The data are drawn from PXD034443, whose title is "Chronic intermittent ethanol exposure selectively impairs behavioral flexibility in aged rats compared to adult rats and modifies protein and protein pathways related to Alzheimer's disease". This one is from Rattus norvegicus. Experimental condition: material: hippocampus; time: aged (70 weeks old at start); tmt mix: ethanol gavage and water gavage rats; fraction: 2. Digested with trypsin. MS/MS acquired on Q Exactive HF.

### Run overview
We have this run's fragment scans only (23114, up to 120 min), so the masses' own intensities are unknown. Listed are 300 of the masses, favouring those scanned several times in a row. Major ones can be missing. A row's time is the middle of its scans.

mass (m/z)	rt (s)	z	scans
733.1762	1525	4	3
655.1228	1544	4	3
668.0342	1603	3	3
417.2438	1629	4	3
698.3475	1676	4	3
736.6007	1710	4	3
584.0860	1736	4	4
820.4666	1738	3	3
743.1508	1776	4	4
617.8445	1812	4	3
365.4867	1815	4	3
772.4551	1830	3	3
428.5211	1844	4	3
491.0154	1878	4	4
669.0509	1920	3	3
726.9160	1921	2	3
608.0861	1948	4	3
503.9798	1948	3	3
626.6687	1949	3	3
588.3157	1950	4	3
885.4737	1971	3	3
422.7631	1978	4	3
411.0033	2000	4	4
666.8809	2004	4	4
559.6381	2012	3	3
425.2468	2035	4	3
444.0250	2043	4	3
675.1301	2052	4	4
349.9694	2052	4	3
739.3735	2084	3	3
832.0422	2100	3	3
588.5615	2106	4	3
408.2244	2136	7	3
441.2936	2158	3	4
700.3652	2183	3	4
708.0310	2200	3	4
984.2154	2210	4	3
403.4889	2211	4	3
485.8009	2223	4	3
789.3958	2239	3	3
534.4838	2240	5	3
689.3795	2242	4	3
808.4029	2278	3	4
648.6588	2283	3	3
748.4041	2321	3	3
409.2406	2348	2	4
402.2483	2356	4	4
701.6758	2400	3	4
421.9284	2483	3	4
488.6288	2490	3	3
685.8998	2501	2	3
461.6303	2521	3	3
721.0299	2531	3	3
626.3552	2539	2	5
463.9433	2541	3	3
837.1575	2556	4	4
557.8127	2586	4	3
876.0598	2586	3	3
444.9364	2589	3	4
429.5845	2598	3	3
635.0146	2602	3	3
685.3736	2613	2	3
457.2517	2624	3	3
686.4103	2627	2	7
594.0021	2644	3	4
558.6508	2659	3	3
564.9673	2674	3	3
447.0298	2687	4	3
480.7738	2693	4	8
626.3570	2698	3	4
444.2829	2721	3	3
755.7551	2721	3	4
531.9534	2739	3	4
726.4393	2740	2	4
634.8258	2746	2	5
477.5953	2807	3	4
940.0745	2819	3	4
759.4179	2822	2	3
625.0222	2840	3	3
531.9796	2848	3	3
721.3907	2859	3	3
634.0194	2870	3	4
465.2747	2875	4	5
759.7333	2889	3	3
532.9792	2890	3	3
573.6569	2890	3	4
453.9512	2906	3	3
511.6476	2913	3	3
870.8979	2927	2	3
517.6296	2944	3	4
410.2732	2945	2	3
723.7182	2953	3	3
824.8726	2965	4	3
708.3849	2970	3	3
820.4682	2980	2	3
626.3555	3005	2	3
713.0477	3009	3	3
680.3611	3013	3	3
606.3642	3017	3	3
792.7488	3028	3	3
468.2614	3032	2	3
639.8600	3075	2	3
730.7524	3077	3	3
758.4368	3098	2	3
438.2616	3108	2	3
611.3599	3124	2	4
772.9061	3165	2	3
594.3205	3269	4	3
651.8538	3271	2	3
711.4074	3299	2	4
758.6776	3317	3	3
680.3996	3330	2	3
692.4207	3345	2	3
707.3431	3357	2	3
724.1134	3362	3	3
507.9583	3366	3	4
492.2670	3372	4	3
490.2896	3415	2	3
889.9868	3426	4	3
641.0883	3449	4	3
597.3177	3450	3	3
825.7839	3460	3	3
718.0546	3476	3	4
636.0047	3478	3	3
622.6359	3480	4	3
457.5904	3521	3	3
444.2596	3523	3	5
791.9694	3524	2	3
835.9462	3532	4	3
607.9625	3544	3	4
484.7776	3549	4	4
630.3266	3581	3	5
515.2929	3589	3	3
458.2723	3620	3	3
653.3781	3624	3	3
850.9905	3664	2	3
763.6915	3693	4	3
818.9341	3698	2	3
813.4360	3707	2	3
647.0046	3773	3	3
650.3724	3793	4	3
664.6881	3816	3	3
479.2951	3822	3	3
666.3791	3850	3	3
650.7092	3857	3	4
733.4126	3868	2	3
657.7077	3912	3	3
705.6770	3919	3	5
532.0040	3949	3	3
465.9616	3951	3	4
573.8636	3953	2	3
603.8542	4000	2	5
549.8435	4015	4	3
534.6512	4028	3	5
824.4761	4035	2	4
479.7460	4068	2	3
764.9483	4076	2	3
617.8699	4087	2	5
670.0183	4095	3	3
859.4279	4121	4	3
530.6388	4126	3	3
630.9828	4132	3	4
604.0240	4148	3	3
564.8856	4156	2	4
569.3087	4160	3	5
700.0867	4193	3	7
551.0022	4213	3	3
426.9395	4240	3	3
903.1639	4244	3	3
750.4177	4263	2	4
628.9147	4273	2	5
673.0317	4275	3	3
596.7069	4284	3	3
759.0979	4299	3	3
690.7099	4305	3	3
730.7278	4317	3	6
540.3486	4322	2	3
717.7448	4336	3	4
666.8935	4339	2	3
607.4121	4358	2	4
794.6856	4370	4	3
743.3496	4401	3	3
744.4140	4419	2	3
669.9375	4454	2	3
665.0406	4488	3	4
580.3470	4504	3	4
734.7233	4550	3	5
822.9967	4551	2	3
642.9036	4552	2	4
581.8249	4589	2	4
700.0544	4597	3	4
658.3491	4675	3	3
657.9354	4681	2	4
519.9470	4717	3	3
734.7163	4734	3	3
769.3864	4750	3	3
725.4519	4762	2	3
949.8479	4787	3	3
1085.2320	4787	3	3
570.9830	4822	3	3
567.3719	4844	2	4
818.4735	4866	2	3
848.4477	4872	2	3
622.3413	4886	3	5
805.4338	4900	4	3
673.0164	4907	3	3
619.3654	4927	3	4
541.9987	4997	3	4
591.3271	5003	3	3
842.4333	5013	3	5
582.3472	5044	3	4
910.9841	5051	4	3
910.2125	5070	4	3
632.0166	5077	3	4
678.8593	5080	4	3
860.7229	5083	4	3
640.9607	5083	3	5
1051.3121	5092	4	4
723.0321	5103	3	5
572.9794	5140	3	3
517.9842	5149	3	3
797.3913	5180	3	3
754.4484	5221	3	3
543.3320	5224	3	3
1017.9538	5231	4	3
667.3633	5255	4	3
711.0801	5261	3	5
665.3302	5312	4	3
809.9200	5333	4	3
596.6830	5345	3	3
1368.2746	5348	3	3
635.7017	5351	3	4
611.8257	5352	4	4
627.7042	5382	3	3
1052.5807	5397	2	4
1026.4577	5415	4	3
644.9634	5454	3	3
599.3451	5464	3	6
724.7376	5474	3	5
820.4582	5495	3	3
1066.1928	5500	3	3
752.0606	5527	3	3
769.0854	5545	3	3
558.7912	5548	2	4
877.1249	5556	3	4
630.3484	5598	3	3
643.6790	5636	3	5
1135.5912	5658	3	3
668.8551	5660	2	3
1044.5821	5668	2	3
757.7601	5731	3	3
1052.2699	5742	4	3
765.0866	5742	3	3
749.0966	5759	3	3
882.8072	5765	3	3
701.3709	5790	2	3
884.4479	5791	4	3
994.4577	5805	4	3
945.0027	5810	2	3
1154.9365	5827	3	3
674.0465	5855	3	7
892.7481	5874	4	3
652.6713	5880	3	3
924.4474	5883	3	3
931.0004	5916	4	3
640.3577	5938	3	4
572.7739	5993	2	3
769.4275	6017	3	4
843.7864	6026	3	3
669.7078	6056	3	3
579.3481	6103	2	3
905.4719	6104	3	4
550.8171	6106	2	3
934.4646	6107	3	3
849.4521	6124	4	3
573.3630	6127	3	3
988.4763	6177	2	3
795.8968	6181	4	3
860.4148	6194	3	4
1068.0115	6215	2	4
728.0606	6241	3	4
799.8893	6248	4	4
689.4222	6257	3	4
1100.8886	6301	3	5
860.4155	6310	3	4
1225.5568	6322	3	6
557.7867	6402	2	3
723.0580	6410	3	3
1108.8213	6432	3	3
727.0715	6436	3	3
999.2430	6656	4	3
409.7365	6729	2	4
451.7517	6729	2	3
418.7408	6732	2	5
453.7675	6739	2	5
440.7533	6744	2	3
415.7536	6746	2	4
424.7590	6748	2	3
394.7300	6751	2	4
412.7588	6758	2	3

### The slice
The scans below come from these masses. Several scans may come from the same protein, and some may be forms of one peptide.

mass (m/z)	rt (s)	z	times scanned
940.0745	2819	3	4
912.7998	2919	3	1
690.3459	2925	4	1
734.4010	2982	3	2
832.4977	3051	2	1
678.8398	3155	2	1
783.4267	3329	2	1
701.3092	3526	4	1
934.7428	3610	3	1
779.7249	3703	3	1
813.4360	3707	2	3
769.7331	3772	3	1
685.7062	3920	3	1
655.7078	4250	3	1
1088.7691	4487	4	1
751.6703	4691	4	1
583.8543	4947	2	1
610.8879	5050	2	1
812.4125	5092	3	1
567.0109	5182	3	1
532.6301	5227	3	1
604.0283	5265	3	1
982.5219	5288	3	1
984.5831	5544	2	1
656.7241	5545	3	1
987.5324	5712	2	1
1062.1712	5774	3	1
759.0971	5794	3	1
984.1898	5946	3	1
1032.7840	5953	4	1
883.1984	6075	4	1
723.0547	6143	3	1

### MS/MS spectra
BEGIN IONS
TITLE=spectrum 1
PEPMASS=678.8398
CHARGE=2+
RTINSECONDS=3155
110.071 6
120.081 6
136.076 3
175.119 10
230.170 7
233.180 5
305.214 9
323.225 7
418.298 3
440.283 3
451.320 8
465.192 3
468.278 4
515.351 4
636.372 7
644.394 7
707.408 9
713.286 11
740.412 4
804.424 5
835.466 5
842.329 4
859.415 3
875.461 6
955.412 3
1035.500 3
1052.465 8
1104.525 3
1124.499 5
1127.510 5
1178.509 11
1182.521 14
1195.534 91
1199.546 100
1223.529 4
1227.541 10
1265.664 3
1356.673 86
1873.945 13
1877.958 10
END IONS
Explained peaks: imm(F) 120.081; y1 175.119; intact tag 305.214; y3-NH3 465.192; b2 515.351; b3 644.394; y5 713.286; b4 804.424; y6 842.329; b5 875.461; y7 955.412; b6 1035.500; prec 1356.673
Potential peptides:
#1 [TMTpro]-PLEC[Carbamidomethyl]AC[Carbamidomethyl]FR (0.90)
From: Ras-related GTP-binding protein A (Rraga, Q63486)

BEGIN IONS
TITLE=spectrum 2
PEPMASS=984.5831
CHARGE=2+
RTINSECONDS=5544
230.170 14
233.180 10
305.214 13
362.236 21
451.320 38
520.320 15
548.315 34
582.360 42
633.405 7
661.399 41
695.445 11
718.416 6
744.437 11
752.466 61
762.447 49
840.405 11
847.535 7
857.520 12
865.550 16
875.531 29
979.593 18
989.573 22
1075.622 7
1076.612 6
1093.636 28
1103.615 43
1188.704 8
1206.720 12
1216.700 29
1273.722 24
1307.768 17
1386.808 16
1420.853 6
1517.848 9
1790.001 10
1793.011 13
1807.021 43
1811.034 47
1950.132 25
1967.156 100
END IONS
Explained peaks: intact tag 305.214; b1 362.236; y1 451.320; a2 520.320; b2 548.315; y2 582.360; a3 633.405; b3 661.399; y3 695.445; b4-H2O 744.437; y4 752.466; b4 762.447; a5 847.535; b5-H2O 857.520; y5 865.550; b5 875.531; y6 979.593; b6 989.573; a7 1075.622; y7-NH3 1076.612; y7 1093.636; b7 1103.615; a8 1188.704; y8 1206.720; b8 1216.700; b9 1273.722; y9 1307.768; b10 1386.808; y10 1420.853; b11 1517.848
Potential peptides:
#1 [TMTpro]-GWLTINNIGIMK[TMTpro] (0.99)
From: Dynamin-1 (Dnm1, P21575)

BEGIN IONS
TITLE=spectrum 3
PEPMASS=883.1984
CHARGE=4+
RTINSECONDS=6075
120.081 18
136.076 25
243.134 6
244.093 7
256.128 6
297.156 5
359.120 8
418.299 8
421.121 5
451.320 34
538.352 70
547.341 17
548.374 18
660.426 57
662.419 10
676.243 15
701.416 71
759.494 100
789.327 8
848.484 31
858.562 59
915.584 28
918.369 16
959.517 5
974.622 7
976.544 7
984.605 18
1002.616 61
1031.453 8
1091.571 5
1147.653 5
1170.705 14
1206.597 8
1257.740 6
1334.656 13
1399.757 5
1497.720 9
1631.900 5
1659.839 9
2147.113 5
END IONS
Explained peaks: imm(F) 120.081; imm(Y) 136.076; internal EL 243.134; internal DQ 244.093; internal SPA 256.128; internal DDQ 359.120; b1 418.299; internal C[Carbamidomethyl]ME 421.121; y1 451.320; y2 538.352; b2 547.341; b3 660.426; internal PASC[Carbamidomethyl]ME 676.243; y3 701.416; b4 759.494; y4 848.484; b5 858.562; b6 915.584; y5-NH3 959.517; a7 974.622; y5 976.544; b7-H2O 984.605; b7 1002.616; y6 1091.571; b9 1170.705; y7 1206.597; b10 1257.740; y9 1334.656; b11-H2O 1399.757; y10 1497.720; b13-H2O 1659.839
Potential peptides:
#1 [TMTpro]-LELVVGSPASC[Carbamidomethyl]MELELYGADDQFYSK[TMTpro] (0.99)
From: Tubulin-folding cofactor B (Tbcb, Q1RP74)

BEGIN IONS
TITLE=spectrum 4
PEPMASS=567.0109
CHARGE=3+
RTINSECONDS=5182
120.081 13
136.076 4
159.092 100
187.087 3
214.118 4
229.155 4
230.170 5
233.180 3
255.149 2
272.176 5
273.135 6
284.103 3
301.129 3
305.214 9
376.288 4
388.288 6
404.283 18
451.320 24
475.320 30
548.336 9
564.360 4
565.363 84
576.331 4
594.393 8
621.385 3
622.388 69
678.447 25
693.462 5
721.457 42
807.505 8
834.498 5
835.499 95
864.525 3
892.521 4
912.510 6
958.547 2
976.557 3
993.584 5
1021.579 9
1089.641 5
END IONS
Explained peaks: imm(F) 120.081; imm(W) 159.092; internal VN 214.118; internal NW-CO 273.135; internal NW 301.129; intact tag 305.214; a1 376.288; b1 404.283; y1 451.320; b2 475.320; y2-NH3 548.336; y2 565.363; a3 594.393; b3 622.388; y3 678.447; a4 693.462; b4 721.457; a5 807.505; b5 835.499; y4 864.525; a6 993.584; b6 1021.579
Potential peptides:
#1 [TMTpro]-VAFVNWINK[TMTpro] (0.99)
From: Plastin 1 (Pls1, A0A0G2QC04)

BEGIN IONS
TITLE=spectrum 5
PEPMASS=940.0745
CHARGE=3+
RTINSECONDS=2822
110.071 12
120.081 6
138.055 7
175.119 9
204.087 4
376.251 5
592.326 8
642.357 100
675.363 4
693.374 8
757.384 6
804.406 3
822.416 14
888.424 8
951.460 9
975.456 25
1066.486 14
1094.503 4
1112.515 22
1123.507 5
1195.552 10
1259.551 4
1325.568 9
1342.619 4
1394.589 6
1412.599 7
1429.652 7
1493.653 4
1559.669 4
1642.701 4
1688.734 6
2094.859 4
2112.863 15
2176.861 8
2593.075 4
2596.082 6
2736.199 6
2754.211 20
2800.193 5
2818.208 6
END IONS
Explained peaks: imm(H) 110.071; imm(F) 120.081; y1 175.119; b1 376.251; b3 592.326; y5 642.357; b4-H2O 675.363; b4 693.374; y6 757.384; b5-H2O 804.406; b5 822.416; y7 888.424; b6 951.460; y8 975.456; b7 1066.486; y9-H2O 1094.503; y9 1112.515; b8 1123.507; y10-CH4SO 1195.552; y10 1259.551; b10 1325.568; y11-CH4SO 1342.619; b11-H2O 1394.589; b11 1412.599; y12-CH4SO 1429.652; y12 1493.653; b12 1559.669; b13-CH4SO 1642.701; y15-CH4SO 1688.734; b17-CH4SO 2112.863; b17 2176.861; prec 2818.208
Potential peptides:
#1 [TMTpro]-ASETEEN[Deamidated]GSDSFM[Oxidation]HSMDPQLER (0.99)
From: Dynamin-1 (Dnm1, P21575)

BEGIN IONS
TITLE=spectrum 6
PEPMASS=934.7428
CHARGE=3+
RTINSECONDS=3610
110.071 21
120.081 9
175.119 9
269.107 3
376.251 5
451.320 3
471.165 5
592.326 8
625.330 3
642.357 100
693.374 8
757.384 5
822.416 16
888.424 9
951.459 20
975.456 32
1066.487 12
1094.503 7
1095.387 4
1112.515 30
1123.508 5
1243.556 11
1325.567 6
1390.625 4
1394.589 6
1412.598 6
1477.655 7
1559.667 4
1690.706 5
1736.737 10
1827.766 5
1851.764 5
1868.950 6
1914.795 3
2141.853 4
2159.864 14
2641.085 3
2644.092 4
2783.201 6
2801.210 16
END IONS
Against scan 5, the neutral mass is about 16.00 Da lighter. Recurring here: that scan's b11, b12, y1, y5, y6, y7, y8 and y9. Shifted by that mass: that scan's y10 to 1243.556, y12 to 1477.655.
Explained peaks: imm(H) 110.071; imm(F) 120.081; y1 175.119; internal MH 269.107; b1 376.251; internal HSMD 471.165; b3 592.326; y5-NH3 625.330; y5 642.357; b4 693.374; y6 757.384; b5 822.416; y7 888.424; b6 951.459; y8 975.456; b7 1066.487; y9-H2O 1094.503; y9 1112.515; b8 1123.508; y10 1243.556; b10 1325.567; y11 1390.625; b11-H2O 1394.589; b11 1412.598; y12 1477.655; b12 1559.667; b13 1690.706; y15 1736.737; b14 1827.766; y16 1851.764; b15 1914.795
Potential peptides:
#1 [TMTpro]-ASETEEN[Deamidated]GSDSFMHSMDPQLER (0.99)
From: Dynamin-1 (Dnm1, P21575)

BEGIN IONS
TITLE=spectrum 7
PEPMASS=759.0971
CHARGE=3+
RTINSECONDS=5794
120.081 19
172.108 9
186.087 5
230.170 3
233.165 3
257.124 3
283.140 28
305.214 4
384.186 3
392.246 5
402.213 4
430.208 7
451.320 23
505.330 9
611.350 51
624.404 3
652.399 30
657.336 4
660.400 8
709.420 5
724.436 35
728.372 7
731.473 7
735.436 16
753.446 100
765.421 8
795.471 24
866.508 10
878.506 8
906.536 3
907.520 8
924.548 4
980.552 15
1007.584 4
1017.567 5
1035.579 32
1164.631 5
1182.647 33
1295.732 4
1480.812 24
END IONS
Explained peaks: imm(F) 120.081; internal GQ 186.087; internal NAA 257.124; internal PGQ 283.140; intact tag 305.214; internal TPGQ 384.186; b1 392.246; internal PGQF 430.208; y1 451.320; b2 505.330; y2 611.350; a3 624.404; b3 652.399; internal PGQFIN 657.336; y3 724.436; b4-H2O 735.436; b4 753.446; y4 795.471; y5 866.508; b6 907.520; y6 980.552; a7 1007.584; b7-H2O 1017.567; b7 1035.579; b8-H2O 1164.631; b8 1182.647; b9 1295.732; b11 1480.812
Potential peptides:
#1 [TMTpro]-SLFTPGQFINAALC[Carbamidomethyl]K[TMTpro] (0.99)
From: Nucleoporin 160 (Nup160, D3ZBL6)

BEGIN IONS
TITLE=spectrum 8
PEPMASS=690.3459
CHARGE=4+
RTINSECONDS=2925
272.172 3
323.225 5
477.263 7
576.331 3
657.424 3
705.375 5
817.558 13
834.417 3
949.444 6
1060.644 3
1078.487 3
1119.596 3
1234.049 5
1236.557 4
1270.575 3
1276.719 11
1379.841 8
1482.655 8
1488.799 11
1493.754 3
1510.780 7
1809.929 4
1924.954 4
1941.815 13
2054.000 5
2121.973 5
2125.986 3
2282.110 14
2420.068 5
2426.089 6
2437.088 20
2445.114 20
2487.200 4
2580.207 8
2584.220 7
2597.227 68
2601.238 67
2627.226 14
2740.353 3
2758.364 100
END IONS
Explained peaks: y2 272.172; b2 477.263; b3 576.331; b4 705.375; y4 817.558; b5 834.417; b6 949.444; y6 1060.644; b9 1270.575; y8 1276.719; b11 1482.655; y10 1488.799; y13 1809.929; y14 1924.954; b15 1941.815; y15 2054.000; y17 2282.110; b17 2487.200; prec 2758.364
Potential peptides:
#1 [TMTpro]-GDVEEDEAVPDSEQDIK[TMTpro]PR plus a sodium ion in place of a proton (+21.982 Da), site not determined (0.90)
From: Transportin 2 (Tnpo2, D3ZER6)

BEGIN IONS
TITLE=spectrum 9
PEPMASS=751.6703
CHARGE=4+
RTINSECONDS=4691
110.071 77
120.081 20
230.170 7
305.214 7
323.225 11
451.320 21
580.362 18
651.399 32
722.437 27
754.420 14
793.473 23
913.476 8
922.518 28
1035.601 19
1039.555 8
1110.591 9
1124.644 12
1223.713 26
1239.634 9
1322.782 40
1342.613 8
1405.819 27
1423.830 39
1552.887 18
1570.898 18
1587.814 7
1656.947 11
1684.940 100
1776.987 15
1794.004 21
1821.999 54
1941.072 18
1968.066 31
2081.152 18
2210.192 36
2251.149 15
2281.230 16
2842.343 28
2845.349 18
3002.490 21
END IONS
Explained peaks: imm(H) 110.071; imm(F) 120.081; intact tag 305.214; y1 451.320; y2 580.362; y3 651.399; y4 722.437; y5 793.473; y6 922.518; y7 1035.601; b4 1124.644; b5 1223.713; b6 1322.782; b7-H2O 1405.819; b7 1423.830; b8-H2O 1552.887; b8 1570.898; a9 1656.947; b9 1684.940; a10 1794.004; b10 1821.999
Potential peptides:
#1 [TMTpro]-K[TMTpro]EEEVVTFNHFLEAAAEK[TMTpro] (0.99)
From: Protein ZNF365 (Znf365, Q5PQS2)

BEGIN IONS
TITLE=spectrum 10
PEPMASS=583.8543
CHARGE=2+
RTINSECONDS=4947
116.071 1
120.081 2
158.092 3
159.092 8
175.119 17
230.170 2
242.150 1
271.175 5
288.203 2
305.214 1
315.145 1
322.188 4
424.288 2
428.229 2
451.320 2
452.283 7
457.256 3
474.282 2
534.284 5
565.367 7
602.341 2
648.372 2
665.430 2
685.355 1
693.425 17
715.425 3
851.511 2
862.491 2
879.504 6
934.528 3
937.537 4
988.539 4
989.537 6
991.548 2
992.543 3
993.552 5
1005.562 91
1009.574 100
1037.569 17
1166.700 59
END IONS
Explained peaks: imm(F) 120.081; y1-NH3 158.092; imm(W) 159.092; y1 175.119; internal LAG 242.150; y2-NH3 271.175; y2 288.203; intact tag 305.214; internal AGW 315.145; a1 424.288; internal LAGW 428.229; b1 452.283; y3-NH3 457.256; y3 474.282; b2 565.367; y5 602.341; a4 665.430; b4 693.425; y6 715.425; a5 851.511; b5 879.504; prec 1166.700
Potential peptides:
#1 [TMTpro]-FLAGWLR (0.40)
#2 anything else (0.60)

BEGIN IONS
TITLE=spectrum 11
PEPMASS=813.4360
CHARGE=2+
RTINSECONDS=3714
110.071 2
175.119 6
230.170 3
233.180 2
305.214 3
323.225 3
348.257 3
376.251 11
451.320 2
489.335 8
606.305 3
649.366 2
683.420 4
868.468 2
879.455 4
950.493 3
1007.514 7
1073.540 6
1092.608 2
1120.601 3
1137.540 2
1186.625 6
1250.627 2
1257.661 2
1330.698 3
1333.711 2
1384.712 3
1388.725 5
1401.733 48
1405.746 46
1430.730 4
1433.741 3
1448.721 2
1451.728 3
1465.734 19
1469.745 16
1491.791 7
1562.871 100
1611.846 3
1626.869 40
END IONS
Explained peaks: y1 175.119; intact tag 305.214; a1 348.257; b1 376.251; b2 489.335; b3 649.366; y7-CH4SO 683.420; b5 879.455; b6 950.493; b7 1007.514; y10-CH4SO 1073.540; a8 1092.608; b8 1120.601; y10 1137.540; y11-CH4SO 1186.625; y11 1250.627; b11-H2O 1433.741
Potential peptides:
#1 [TMTpro]-AIC[Carbamidomethyl]TEAGLM[Oxidation]ALR (0.90)
From: 26S proteasome regulatory subunit 4 (Psmc1, P62193)

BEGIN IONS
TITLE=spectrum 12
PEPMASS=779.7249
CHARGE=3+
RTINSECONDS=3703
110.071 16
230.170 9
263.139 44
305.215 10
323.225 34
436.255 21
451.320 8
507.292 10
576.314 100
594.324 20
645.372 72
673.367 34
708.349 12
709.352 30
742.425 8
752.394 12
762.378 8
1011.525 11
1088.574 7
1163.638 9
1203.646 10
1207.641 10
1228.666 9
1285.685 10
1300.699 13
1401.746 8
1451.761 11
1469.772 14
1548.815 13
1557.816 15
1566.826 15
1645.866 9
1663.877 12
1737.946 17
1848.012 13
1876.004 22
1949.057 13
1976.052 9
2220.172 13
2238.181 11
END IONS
Explained peaks: -
Potential peptides: no reliable match

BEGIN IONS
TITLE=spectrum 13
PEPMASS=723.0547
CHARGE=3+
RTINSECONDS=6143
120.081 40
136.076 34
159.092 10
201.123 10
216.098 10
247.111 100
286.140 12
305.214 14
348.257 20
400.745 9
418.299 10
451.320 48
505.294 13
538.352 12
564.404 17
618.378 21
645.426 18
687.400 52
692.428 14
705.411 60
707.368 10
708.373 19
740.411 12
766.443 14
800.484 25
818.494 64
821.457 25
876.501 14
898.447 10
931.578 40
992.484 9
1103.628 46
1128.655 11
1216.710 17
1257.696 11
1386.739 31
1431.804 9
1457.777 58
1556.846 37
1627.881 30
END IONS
Explained peaks: internal LS 201.123; internal NT 216.098; y2 247.111; internal IGD 286.140; intact tag 305.214; b2 505.294; b3 618.378; b4-H2O 687.400; b4 705.411; b5-H2O 800.484; b5 818.494; b6 931.578; b8 1103.628; b9 1216.710; b11 1431.804
Potential peptides:
#1 [TMTpro]-EALSIIGDINTTTVSTPM (0.99)
From: Dynamin-1 (Dnm1, P21575)

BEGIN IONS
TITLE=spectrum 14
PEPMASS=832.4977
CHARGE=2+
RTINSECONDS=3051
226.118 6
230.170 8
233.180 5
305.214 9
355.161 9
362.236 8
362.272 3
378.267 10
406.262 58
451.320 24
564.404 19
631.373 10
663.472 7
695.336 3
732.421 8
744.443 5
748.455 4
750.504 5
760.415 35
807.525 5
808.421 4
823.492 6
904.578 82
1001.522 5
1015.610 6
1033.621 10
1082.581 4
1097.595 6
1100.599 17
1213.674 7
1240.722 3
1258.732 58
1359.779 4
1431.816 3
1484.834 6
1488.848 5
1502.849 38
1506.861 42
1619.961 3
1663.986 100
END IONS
Explained peaks: internal PQ 226.118; intact tag 305.214; internal PQE 355.161; a1 378.267; b1 406.262; y1 451.320; y2 564.404; b3 631.373; y3 663.472; a4 732.421; y4 750.504; b4 760.415; y5 807.525; prec-H2O²⁺ 823.492; y6 904.578; b7 1001.522; y7-H2O 1015.610; y7 1033.621; b8-H2O 1082.581; b8 1100.599; b9 1213.674; y9-H2O 1240.722; y9 1258.732; prec 1663.986
Potential peptides:
#1 [TMTpro]-TPQEPGSVLK[TMTpro] (0.99)
From: Guanine nucleotide-binding protein-like 1 (Gnl1, Q6MG06)

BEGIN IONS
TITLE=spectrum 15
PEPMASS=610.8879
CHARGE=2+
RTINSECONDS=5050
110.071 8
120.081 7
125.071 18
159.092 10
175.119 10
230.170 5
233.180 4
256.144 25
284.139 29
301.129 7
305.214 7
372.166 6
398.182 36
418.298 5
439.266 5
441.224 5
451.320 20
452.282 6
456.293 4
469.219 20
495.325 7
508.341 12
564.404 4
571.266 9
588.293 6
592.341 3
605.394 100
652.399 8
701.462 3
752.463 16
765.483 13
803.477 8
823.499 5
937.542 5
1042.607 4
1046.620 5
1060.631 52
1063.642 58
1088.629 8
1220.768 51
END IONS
Explained peaks: imm(F) 120.081; y1 175.119; intact tag 305.214; b1 418.298; y4-NH3 439.266; y4 456.293; b3 652.399; b4 765.483; y7 803.477; prec 1220.768
Potential peptides:
#1 [TMTpro]-ISFLPLAR (0.90)
From: Kinase suppressor of ras 1 (Ksr1, A0A8I6AAT0)

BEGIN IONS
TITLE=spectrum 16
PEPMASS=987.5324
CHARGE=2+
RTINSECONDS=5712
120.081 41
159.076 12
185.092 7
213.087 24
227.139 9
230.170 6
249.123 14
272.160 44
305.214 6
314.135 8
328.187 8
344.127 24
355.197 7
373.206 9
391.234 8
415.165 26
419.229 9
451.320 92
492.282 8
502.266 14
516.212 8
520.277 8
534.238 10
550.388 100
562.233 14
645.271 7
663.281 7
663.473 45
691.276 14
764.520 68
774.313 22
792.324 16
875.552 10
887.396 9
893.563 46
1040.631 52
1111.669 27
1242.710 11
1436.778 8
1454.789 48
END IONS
Explained peaks: imm(F) 120.081; b2 159.076; internal PD-CO 185.092; internal PD 213.087; internal FT 249.123; b3 272.160; intact tag 305.214; internal TPD 314.135; internal PDM 344.127; a4 391.234; internal PDMA 415.165; b4 419.229; y1 451.320; a5 492.282; b5-H2O 502.266; b5 520.277; y2 550.388; internal PDMAF 562.233; y3 663.473; internal PDMAFE 691.276; y4 764.520; y5-H2O 875.552; y5 893.563; y6 1040.631; y7 1111.669; y8 1242.710; y10-H2O 1436.778; y10 1454.789
Potential peptides:
#1 TGLFTPDMAFETIVK[TMTpro] (0.99)
From: a variant or close relative of Dynamin-1 (Dnm1, P21575)

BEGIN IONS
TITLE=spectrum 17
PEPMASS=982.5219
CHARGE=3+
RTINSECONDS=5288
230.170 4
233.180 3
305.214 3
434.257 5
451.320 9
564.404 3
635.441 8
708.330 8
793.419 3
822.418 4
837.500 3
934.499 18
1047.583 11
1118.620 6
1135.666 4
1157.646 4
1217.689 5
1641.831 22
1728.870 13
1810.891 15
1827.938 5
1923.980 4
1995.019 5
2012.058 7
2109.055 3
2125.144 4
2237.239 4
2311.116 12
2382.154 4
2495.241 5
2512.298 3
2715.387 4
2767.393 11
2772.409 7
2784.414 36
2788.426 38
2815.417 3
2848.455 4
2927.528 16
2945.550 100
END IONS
Explained peaks: intact tag 305.214; b1 434.257; y1 451.320; y2 564.404; y3 635.441; b3 708.330; y5 837.500; b5 934.499; b6 1047.583; b7 1118.620; y8 1135.666; b8 1217.689; y13 1641.831; y14 1728.870; b14 1810.891; y15 1827.938; b15 1923.980; b16 1995.019; y17 2012.058; b17 2109.055; y18 2125.144; b19 2311.116; b20 2382.154; b21 2495.241; y21 2512.298; prec 2945.550
Potential peptides:
#1 [TMTpro]-ENC[Carbamidomethyl]LILAVSPANSDLANSDALK[TMTpro], carrying a sodium ion in place of a proton (+21.982 Da) at an undetermined site (0.90)
From: Dynamin-1 (Dnm1, P21575)

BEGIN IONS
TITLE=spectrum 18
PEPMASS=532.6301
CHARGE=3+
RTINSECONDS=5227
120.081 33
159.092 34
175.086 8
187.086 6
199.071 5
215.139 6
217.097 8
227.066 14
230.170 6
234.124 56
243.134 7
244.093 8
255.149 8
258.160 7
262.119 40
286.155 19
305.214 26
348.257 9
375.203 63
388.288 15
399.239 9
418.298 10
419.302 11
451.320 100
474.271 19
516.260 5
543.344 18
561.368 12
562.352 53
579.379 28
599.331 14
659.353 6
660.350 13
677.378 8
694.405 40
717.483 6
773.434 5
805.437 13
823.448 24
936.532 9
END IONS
Explained peaks: imm(F) 120.081; imm(W) 159.092; internal LE-CO 215.139; a2 234.124; internal LE 243.134; internal DQ 244.093; internal VW-CO 258.160; b2 262.119; internal VW 286.155; intact tag 305.214; b3 375.203; internal IVW 399.239; y1 451.320; b4 474.271; y2-H2O 561.368; y2-NH3 562.352; y2 579.379; b5 660.350; y3-NH3 677.378; y3 694.405; b6 773.434; y4-H2O 805.437; y4 823.448; y5 936.532
Potential peptides:
#1 NFIVWLEDQK[TMTpro] (0.99)
From: RNA transcription, translation and transport factor protein (Rtraf, Q6QI16)

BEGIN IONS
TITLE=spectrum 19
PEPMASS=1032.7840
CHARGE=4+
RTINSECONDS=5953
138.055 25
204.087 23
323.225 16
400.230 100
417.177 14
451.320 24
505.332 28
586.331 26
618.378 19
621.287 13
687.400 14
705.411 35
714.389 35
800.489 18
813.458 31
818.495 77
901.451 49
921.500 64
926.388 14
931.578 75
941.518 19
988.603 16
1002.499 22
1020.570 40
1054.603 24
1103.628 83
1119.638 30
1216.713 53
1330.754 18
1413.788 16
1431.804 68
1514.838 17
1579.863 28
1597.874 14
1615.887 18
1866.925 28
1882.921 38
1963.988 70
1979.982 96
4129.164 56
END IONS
Explained peaks: -
Potential peptides: no peptide assigned

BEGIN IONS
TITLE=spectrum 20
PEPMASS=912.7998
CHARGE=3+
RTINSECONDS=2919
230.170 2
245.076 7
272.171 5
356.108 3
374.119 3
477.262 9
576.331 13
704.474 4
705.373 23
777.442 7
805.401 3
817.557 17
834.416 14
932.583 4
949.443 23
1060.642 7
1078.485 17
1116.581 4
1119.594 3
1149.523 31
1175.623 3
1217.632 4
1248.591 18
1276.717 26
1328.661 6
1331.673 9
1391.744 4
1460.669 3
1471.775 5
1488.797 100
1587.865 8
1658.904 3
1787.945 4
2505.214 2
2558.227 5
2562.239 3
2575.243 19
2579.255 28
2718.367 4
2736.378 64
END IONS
Against scan 8, the neutral mass is about 21.98 Da lighter. Shared peaks include that scan's b4, b5, b6, y2, y4, y6, y8 and y10. Shifted by that mass: that scan's b9 to 1248.591, b11 to 1460.669, y13 to 1787.945.
Explained peaks: internal ED 245.076; y2 272.171; internal EED-H2O 356.108; internal EED 374.119; b2 477.262; b3 576.331; y3 704.474; b4 705.373; y4 817.557; b5 834.416; y5 932.583; b6 949.443; y6 1060.642; b7 1078.485; b8 1149.523; b9 1248.591; y8 1276.717; y9 1391.744; b11 1460.669; y10-NH3 1471.775; y10 1488.797; y11 1587.865; y12 1658.904; y13 1787.945; prec 2736.378
Potential peptides:
#1 [TMTpro]-GDVEEDEAVPDSEQDIK[TMTpro]PR (0.99)
From: Transportin 2 (Tnpo2, D3ZER6)

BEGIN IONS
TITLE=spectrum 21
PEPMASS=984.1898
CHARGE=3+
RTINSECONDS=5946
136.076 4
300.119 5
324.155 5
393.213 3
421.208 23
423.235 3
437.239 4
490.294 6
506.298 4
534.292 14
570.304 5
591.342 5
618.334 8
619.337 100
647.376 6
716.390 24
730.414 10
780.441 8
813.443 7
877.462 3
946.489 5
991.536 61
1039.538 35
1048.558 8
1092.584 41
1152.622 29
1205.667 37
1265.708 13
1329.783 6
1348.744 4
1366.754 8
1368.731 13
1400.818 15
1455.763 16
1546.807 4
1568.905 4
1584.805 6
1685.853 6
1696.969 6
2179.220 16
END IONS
Explained peaks: imm(Y) 136.076; internal EPP 324.155; internal EPPP 421.208; y3 423.235; internal PPEL 437.239; b2 490.294; internal PPPEL 534.292; y4 570.304; a3 591.342; b3 619.337; internal PPPELL 647.376; b4 716.390; y6 780.441; b5 813.443; y7-NH3 877.462; y8 991.536; b7 1039.538; y9 1092.584; b8 1152.622; y10 1205.667; b9 1265.708; b10-H2O 1348.744; b10 1366.754; y11 1368.731; y12 1455.763; y13 1584.805; y14 1685.853
Potential peptides:
#1 [TMTpro]-NAEPPPELLTESYITPNPIFFTR (0.99)
From: Sulfite oxidase, mitochondrial (Suox, Q07116)

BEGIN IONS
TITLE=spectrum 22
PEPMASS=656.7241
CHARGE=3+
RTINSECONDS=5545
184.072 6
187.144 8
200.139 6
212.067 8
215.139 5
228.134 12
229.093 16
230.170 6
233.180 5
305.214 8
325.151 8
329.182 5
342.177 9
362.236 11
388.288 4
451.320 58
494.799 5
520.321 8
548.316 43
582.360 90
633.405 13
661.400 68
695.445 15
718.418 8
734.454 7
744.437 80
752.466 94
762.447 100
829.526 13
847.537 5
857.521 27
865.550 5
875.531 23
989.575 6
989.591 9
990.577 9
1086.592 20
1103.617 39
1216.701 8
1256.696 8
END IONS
Same neutral mass as scan 2, at another charge and at about the same time. Shared peaks include scan 2's b6, b7, b8, y1, y2, y3, y4 and y5.
Explained peaks: internal LT-CO 187.144; internal IN-CO 200.139; internal LT 215.139; internal IN 228.134; internal NN 229.093; intact tag 305.214; internal TIN 329.182; internal INN 342.177; b1 362.236; y1 451.320; a2 520.321; b2 548.316; y2 582.360; a3 633.405; b3 661.400; y3 695.445; y4-H2O 734.454; b4-H2O 744.437; y4 752.466; b4 762.447; a5 847.537; b5-H2O 857.521; y5 865.550; b5 875.531; b6 989.575; b7-NH3 1086.592; b7 1103.617; b8 1216.701; b9-NH3 1256.696
Potential peptides:
#1 [TMTpro]-GWLTINNIGIMK[TMTpro] (0.99)
From: Dynamin-1 (Dnm1, P21575)

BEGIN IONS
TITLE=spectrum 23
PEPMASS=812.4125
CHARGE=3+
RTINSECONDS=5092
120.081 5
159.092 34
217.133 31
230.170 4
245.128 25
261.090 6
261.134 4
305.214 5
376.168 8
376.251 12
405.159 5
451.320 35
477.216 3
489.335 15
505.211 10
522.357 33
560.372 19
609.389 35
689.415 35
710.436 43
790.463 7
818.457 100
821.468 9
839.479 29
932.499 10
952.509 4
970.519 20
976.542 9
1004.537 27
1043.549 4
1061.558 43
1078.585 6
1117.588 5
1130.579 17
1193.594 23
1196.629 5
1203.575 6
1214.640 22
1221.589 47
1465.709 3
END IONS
Explained peaks: imm(F) 120.081; imm(W) 159.092; internal PF-CO 217.133; internal PF 245.128; internal ME 261.090; intact tag 305.214; internal PFM 376.168; b1 376.251; internal C[Carbamidomethyl]PF 405.159; y1 451.320; b2 489.335; internal PFME 505.211; y2 522.357; b3 560.372; y3 609.389; b4 689.415; y4 710.436; a5 790.463; b5 818.457; y5-H2O 821.468; y5 839.479; y6-H2O 952.509; y6 970.519; a6 976.542; b6 1004.537; b7-H2O 1043.549; b7 1061.558; y7 1117.588; a8 1193.594; y8-H2O 1196.629; b8-H2O 1203.575; y8 1214.640; b8 1221.589; b10 1465.709
Potential peptides:
#1 [TMTpro]-ALAEEWGC[Carbamidomethyl]PFMETSAK[TMTpro] (0.99)
From: a variant or close relative of Ras-related protein Rap-2b (Rap2b, P61227)

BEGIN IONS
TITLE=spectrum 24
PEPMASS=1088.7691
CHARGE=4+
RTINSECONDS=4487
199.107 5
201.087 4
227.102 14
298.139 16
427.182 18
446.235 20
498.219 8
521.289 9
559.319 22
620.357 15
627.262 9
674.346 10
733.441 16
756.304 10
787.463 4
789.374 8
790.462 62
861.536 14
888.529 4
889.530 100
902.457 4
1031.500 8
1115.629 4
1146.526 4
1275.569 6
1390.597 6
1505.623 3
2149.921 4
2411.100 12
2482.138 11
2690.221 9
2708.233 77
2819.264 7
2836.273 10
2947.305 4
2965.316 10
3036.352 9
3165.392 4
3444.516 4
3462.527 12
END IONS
Explained peaks: internal PE-CO 199.107; internal EA 201.087; internal PE 227.102; internal PEA 298.139; internal PEAE 427.182; y4 446.235; internal PEAEA 498.219; b2 521.289; y5 559.319; b3 620.357; internal PEAEAE 627.262; y6 674.346; b4 733.441; internal PEAGK[TMTpro] 787.463; y7 789.374; b5 790.462; a6 861.536; b6 889.530; y8 902.457; y9 1031.500; b8 1115.629; y10 1146.526; y11 1275.569; y12 1390.597; y13 1505.623; y19 2411.100; y20 2482.138; y22-H2O 2690.221; y22 2708.233; y23-H2O 2819.264
Potential peptides:
#1 [TMTpro]-TDVLGVPEAEAEEPEAGK[TMTpro]SEAEDDEDEIDDLPSSR (0.99)
From: Kinase suppressor of ras 1 (Ksr1, A0A8I6AAT0)

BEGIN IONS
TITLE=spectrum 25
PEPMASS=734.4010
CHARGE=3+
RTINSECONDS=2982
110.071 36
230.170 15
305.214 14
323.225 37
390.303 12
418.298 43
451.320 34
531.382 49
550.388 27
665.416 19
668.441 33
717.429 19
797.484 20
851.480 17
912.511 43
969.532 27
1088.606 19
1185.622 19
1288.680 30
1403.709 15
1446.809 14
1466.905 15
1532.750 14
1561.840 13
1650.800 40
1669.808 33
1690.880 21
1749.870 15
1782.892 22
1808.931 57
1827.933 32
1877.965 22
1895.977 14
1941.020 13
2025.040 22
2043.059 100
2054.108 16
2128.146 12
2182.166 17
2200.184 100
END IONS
Explained peaks: -
Potential peptides: no confident match

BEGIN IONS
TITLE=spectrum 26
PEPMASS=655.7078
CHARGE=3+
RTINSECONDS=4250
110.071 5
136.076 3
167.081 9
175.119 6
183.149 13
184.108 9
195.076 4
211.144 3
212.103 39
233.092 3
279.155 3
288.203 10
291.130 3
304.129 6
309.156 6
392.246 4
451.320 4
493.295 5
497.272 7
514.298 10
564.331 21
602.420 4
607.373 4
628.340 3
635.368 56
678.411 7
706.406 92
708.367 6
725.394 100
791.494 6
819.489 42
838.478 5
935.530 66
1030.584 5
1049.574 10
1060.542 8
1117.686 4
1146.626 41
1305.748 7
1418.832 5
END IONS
Explained peaks: y1 175.119; internal LP-CO 183.149; internal PN-CO 184.108; internal LP 211.144; internal PN 212.103; y2 288.203; internal PNP 309.156; b1 392.246; b2 493.295; y4-NH3 497.272; y4 514.298; b3 564.331; a4 607.373; y5 628.340; b4 635.368; a5 678.411; b5 706.406; y6-NH3 708.367; y6 725.394; a6 791.494; b6 819.489; y7 838.478; y8 935.530; b8 1030.584; y9 1049.574; y10 1146.626
Potential peptides:
#1 [TMTpro]-STAAALPNPIPNPEIR (0.99)
From: Aldehyde dehydrogenase X, mitochondrial (Aldh1b1, Q66HF8)

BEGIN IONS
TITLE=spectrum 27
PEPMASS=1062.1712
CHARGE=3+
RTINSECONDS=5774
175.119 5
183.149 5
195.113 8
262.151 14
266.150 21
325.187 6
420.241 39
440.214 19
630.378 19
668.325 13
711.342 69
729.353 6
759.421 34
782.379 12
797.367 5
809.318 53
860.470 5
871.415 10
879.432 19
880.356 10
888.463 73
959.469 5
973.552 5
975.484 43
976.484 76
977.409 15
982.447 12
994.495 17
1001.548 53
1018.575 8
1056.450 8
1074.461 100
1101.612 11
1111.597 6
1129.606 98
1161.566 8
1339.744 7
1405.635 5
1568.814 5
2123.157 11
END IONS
Explained peaks: y1 175.119; internal PP 195.113; y2 262.151; internal PPA 266.150; internal PLN 325.187; b1 420.241; internal PLND 440.214; b3 630.378; internal PLNDLD 668.325; y7-H3PO4 711.342; b4 759.421; y8-H3PO4 782.379; y7 809.318; a5 860.470; y9-H3PO4 879.432; y8 880.356; b5 888.463; a6 973.552; y10-H3PO4 976.484; y9 977.409; b6 1001.548; y10-H2O 1056.450; y10 1074.461; a7 1101.612; b7-H2O 1111.597; b7 1129.606; y12-H3PO4 1161.566; b9 1339.744; y14-H3PO4 1405.635; b11 1568.814
Potential peptides:
#1 [TMTpro]-DPLEEIQPLNDLDEGQPPAPGS[Phospho]PESR (0.85)
#2 anything else (0.15)
From: non-specific serine/threonine protein kinase (Mast3, A0A8I6A5R8)

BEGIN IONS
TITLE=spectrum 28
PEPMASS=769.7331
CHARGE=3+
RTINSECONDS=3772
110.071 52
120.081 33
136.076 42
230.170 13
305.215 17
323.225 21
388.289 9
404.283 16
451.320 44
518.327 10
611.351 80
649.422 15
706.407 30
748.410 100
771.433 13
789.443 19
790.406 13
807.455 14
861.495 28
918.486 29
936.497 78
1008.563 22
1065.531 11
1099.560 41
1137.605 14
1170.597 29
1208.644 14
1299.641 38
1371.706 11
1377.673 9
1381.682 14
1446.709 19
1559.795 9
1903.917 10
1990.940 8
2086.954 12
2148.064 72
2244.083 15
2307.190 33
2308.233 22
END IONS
Explained peaks: imm(H) 110.071; imm(F) 120.081; imm(Y) 136.076; intact tag 305.215; b1 404.283; y1 451.320; b2 518.327; y2 611.351; b4 706.407; y3 748.410; b5-H2O 789.443; b5 807.455; y4 861.495; b6-H2O 918.486; b6 936.497; y5 1008.563; b7 1099.560; y6 1137.605; b8 1170.597; y7 1208.644; b9 1299.641; y8 1371.706; b10 1446.709; b11 1559.795; y13 1903.917; prec 2307.190
Potential peptides:
#1 [TMTpro]-VNSTTEYAEFLHC[Carbamidomethyl]K[TMTpro] (0.99)
From: Dynamin-1 (Dnm1, P21575)

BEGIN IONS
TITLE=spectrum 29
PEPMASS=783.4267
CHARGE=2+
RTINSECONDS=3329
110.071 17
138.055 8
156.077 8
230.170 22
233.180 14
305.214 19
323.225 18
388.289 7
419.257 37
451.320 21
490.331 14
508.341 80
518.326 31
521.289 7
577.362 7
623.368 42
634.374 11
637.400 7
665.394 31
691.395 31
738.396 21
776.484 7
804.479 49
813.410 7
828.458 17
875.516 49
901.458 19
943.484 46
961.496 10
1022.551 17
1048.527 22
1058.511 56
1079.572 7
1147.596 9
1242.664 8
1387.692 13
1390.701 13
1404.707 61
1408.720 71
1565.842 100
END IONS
Explained peaks: intact tag 305.214; b1 419.257; y1 451.320; a2 490.331; y2 508.341; b2 518.326; y3 623.368; a3 637.400; b3 665.394; y4 738.396; b4 828.458; y5 901.458; b5 943.484; y6 1048.527; b6 1058.511; y7 1147.596; prec 1565.842
Potential peptides:
#1 [TMTpro]-NVFYDN[Deamidated]GK[TMTpro] (0.99)
From: Kinase suppressor of ras 1 (Ksr1, A0A8I6AAT0)

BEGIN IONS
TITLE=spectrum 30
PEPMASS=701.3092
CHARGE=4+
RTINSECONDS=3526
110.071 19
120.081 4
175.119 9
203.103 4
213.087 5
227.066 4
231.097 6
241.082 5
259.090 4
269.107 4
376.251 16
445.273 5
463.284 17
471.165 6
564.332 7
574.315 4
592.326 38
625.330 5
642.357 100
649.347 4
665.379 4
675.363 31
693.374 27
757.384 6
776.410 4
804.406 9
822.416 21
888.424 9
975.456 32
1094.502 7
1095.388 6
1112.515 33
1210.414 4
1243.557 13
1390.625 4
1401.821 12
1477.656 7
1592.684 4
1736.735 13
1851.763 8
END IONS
Same neutral mass as scan 6, in a different charge state. Recurring here: scan 6's y7, y8, y9, y10, y11, y12, y15 and y16.
Explained peaks: imm(H) 110.071; imm(F) 120.081; y1 175.119; internal ET-CO 203.103; internal DP 213.087; internal ET 231.097; internal EE-H2O 241.082; internal EE 259.090; internal MH 269.107; b1 376.251; b2-H2O 445.273; b2 463.284; internal HSMD 471.165; a3 564.332; b3-H2O 574.315; b3 592.326; y5-NH3 625.330; y5 642.357; a4 665.379; b4-H2O 675.363; b4 693.374; y6 757.384; b5-H2O 804.406; b5 822.416; y7 888.424; y8 975.456; y9-H2O 1094.502; y9 1112.515; y10 1243.557; y11 1390.625; y12 1477.656; y13 1592.684; y15 1736.735; y16 1851.763
Potential peptides:
#1 [TMTpro]-ASETEEN[Deamidated]GSDSFMHSMDPQLER (0.90)
From: Dynamin-1 (Dnm1, P21575)

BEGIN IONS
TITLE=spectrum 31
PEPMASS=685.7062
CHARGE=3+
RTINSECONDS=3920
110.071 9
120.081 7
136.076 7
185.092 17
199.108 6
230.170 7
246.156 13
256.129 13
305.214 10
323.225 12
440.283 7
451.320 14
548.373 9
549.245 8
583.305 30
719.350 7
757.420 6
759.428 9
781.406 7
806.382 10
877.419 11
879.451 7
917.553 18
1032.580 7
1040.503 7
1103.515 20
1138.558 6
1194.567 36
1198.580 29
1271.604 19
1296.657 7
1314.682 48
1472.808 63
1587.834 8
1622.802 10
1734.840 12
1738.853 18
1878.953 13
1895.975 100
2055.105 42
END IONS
Explained peaks: imm(F) 120.081; imm(Y) 136.076; intact tag 305.214; a1 440.283; y1 451.320; b2 583.305; b4 781.406; y4 917.553; y5 1032.580; b7 1138.558; y9 1472.808; y10 1587.834; prec 2055.105
Potential peptides:
#1 [TMTpro]-YDPTIEDFYRK[TMTpro] (0.99)
From: Ras-related protein Rap-2b (Rap2b, P61227)

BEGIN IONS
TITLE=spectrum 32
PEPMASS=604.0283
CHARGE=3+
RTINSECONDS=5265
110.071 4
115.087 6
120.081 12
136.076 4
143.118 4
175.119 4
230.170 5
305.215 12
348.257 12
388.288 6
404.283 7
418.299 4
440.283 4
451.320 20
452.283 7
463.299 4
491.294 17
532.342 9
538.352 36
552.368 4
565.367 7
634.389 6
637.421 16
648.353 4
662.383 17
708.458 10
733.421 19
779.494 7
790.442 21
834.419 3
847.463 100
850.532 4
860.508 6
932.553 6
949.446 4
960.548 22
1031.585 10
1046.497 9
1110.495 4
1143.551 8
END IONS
Explained peaks: imm(F) 120.081; intact tag 305.215; y1 451.320; y2 538.352; a3 634.389; y3 637.421; b3 662.383; y4 708.458; b4 733.421; y5 779.494; b5 790.442; b6 847.463; y6 850.532; a7 932.553; b7 960.548; b8 1031.585
Potential peptides:
#1 [TMTpro]-D[Dehydrated]FLAGGIAAAVSK[TMTpro] (0.85)
#2 anything else (0.15)
From: ADP/ATP translocase 1 (Slc25a4, Q05962)

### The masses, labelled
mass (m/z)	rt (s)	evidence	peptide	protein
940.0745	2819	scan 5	[TMTpro]-ASETEEN[Deamidated]GSDSFM[Oxidation]HSMDPQLER	Dnm1
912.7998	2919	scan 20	[TMTpro]-GDVEEDEAVPDSEQDIK[TMTpro]PR	Tnpo2
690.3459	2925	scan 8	[TMTpro]-GDVEEDEAVPDSEQDIK[TMTpro]PR plus a sodium ion in place of a proton (+21.982 Da), site not determined	Tnpo2
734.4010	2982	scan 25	not assigned	-
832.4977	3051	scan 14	[TMTpro]-TPQEPGSVLK[TMTpro]	Gnl1
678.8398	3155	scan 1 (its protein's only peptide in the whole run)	[TMTpro]-PLEC[Carbamidomethyl]AC[Carbamidomethyl]FR	Rraga (rests on one peptide)
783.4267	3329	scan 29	[TMTpro]-NVFYDN[Deamidated]GK[TMTpro]	Ksr1
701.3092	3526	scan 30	[TMTpro]-ASETEEN[Deamidated]GSDSFMHSMDPQLER	Dnm1
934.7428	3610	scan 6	[TMTpro]-ASETEEN[Deamidated]GSDSFMHSMDPQLER	Dnm1
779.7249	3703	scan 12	not assigned	-
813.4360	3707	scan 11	[TMTpro]-AIC[Carbamidomethyl]TEAGLM[Oxidation]ALR	Psmc1
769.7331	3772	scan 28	[TMTpro]-VNSTTEYAEFLHC[Carbamidomethyl]K[TMTpro]	Dnm1
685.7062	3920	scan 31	[TMTpro]-YDPTIEDFYRK[TMTpro]	Rap2b
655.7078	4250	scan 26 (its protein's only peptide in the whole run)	[TMTpro]-STAAALPNPIPNPEIR	Aldh1b1 (rests on one peptide)
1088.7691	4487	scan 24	[TMTpro]-TDVLGVPEAEAEEPEAGK[TMTpro]SEAEDDEDEIDDLPSSR	Ksr1
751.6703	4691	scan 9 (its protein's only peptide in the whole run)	[TMTpro]-K[TMTpro]EEEVVTFNHFLEAAAEK[TMTpro]	Znf365 (rests on one peptide)
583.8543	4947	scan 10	[TMTpro]-FLAGWLR (only a guess)	-
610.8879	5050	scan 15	[TMTpro]-ISFLPLAR	Ksr1
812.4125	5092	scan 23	[TMTpro]-ALAEEWGC[Carbamidomethyl]PFMETSAK[TMTpro]	a variant or close relative of Rap2b
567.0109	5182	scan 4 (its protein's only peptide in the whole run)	[TMTpro]-VAFVNWINK[TMTpro]	Pls1 (rests on one peptide)
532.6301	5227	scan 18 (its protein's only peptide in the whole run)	NFIVWLEDQK[TMTpro]	Rtraf (rests on one peptide)
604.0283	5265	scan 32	[TMTpro]-D[Dehydrated]FLAGGIAAAVSK[TMTpro]	Slc25a4
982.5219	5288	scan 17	[TMTpro]-ENC[Carbamidomethyl]LILAVSPANSDLANSDALK[TMTpro], carrying a sodium ion in place of a proton (+21.982 Da) at an undetermined site	Dnm1
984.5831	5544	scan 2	[TMTpro]-GWLTINNIGIMK[TMTpro]	Dnm1
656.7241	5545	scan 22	[TMTpro]-GWLTINNIGIMK[TMTpro]	Dnm1
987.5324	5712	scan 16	TGLFTPDMAFETIVK[TMTpro]	a variant or close relative of Dnm1
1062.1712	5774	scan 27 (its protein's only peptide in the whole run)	[TMTpro]-DPLEEIQPLNDLDEGQPPAPGS[Phospho]PESR	Mast3 (rests on one peptide)
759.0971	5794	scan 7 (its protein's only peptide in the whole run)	[TMTpro]-SLFTPGQFINAALC[Carbamidomethyl]K[TMTpro]	Nup160 (rests on one peptide)
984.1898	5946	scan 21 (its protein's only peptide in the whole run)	[TMTpro]-NAEPPPELLTESYITPNPIFFTR	Suox (rests on one peptide)
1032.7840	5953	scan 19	not assigned	-
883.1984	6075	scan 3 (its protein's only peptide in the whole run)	[TMTpro]-LELVVGSPASC[Carbamidomethyl]MELELYGADDQFYSK[TMTpro]	Tbcb (rests on one peptide)
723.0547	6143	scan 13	[TMTpro]-EALSIIGDINTTTVSTPM	Dnm1

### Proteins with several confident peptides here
- Scans 2, 5, 6, 13, 16, 17, 22, 28 and 30: 6 peptides of Dynamin-1 (Dnm1, P21575) or of its close relatives.
- Scans 15, 24 and 29: 3 peptides of Kinase suppressor of ras 1 (Ksr1, A0A8I6AAT0). These scans cover residues 381-388, 516-550 and 703-710 of its 915 residues.
- Scans 23 and 31: 2 peptides of Ras-related protein Rap-2b (Rap2b, P61227) or of its close relatives.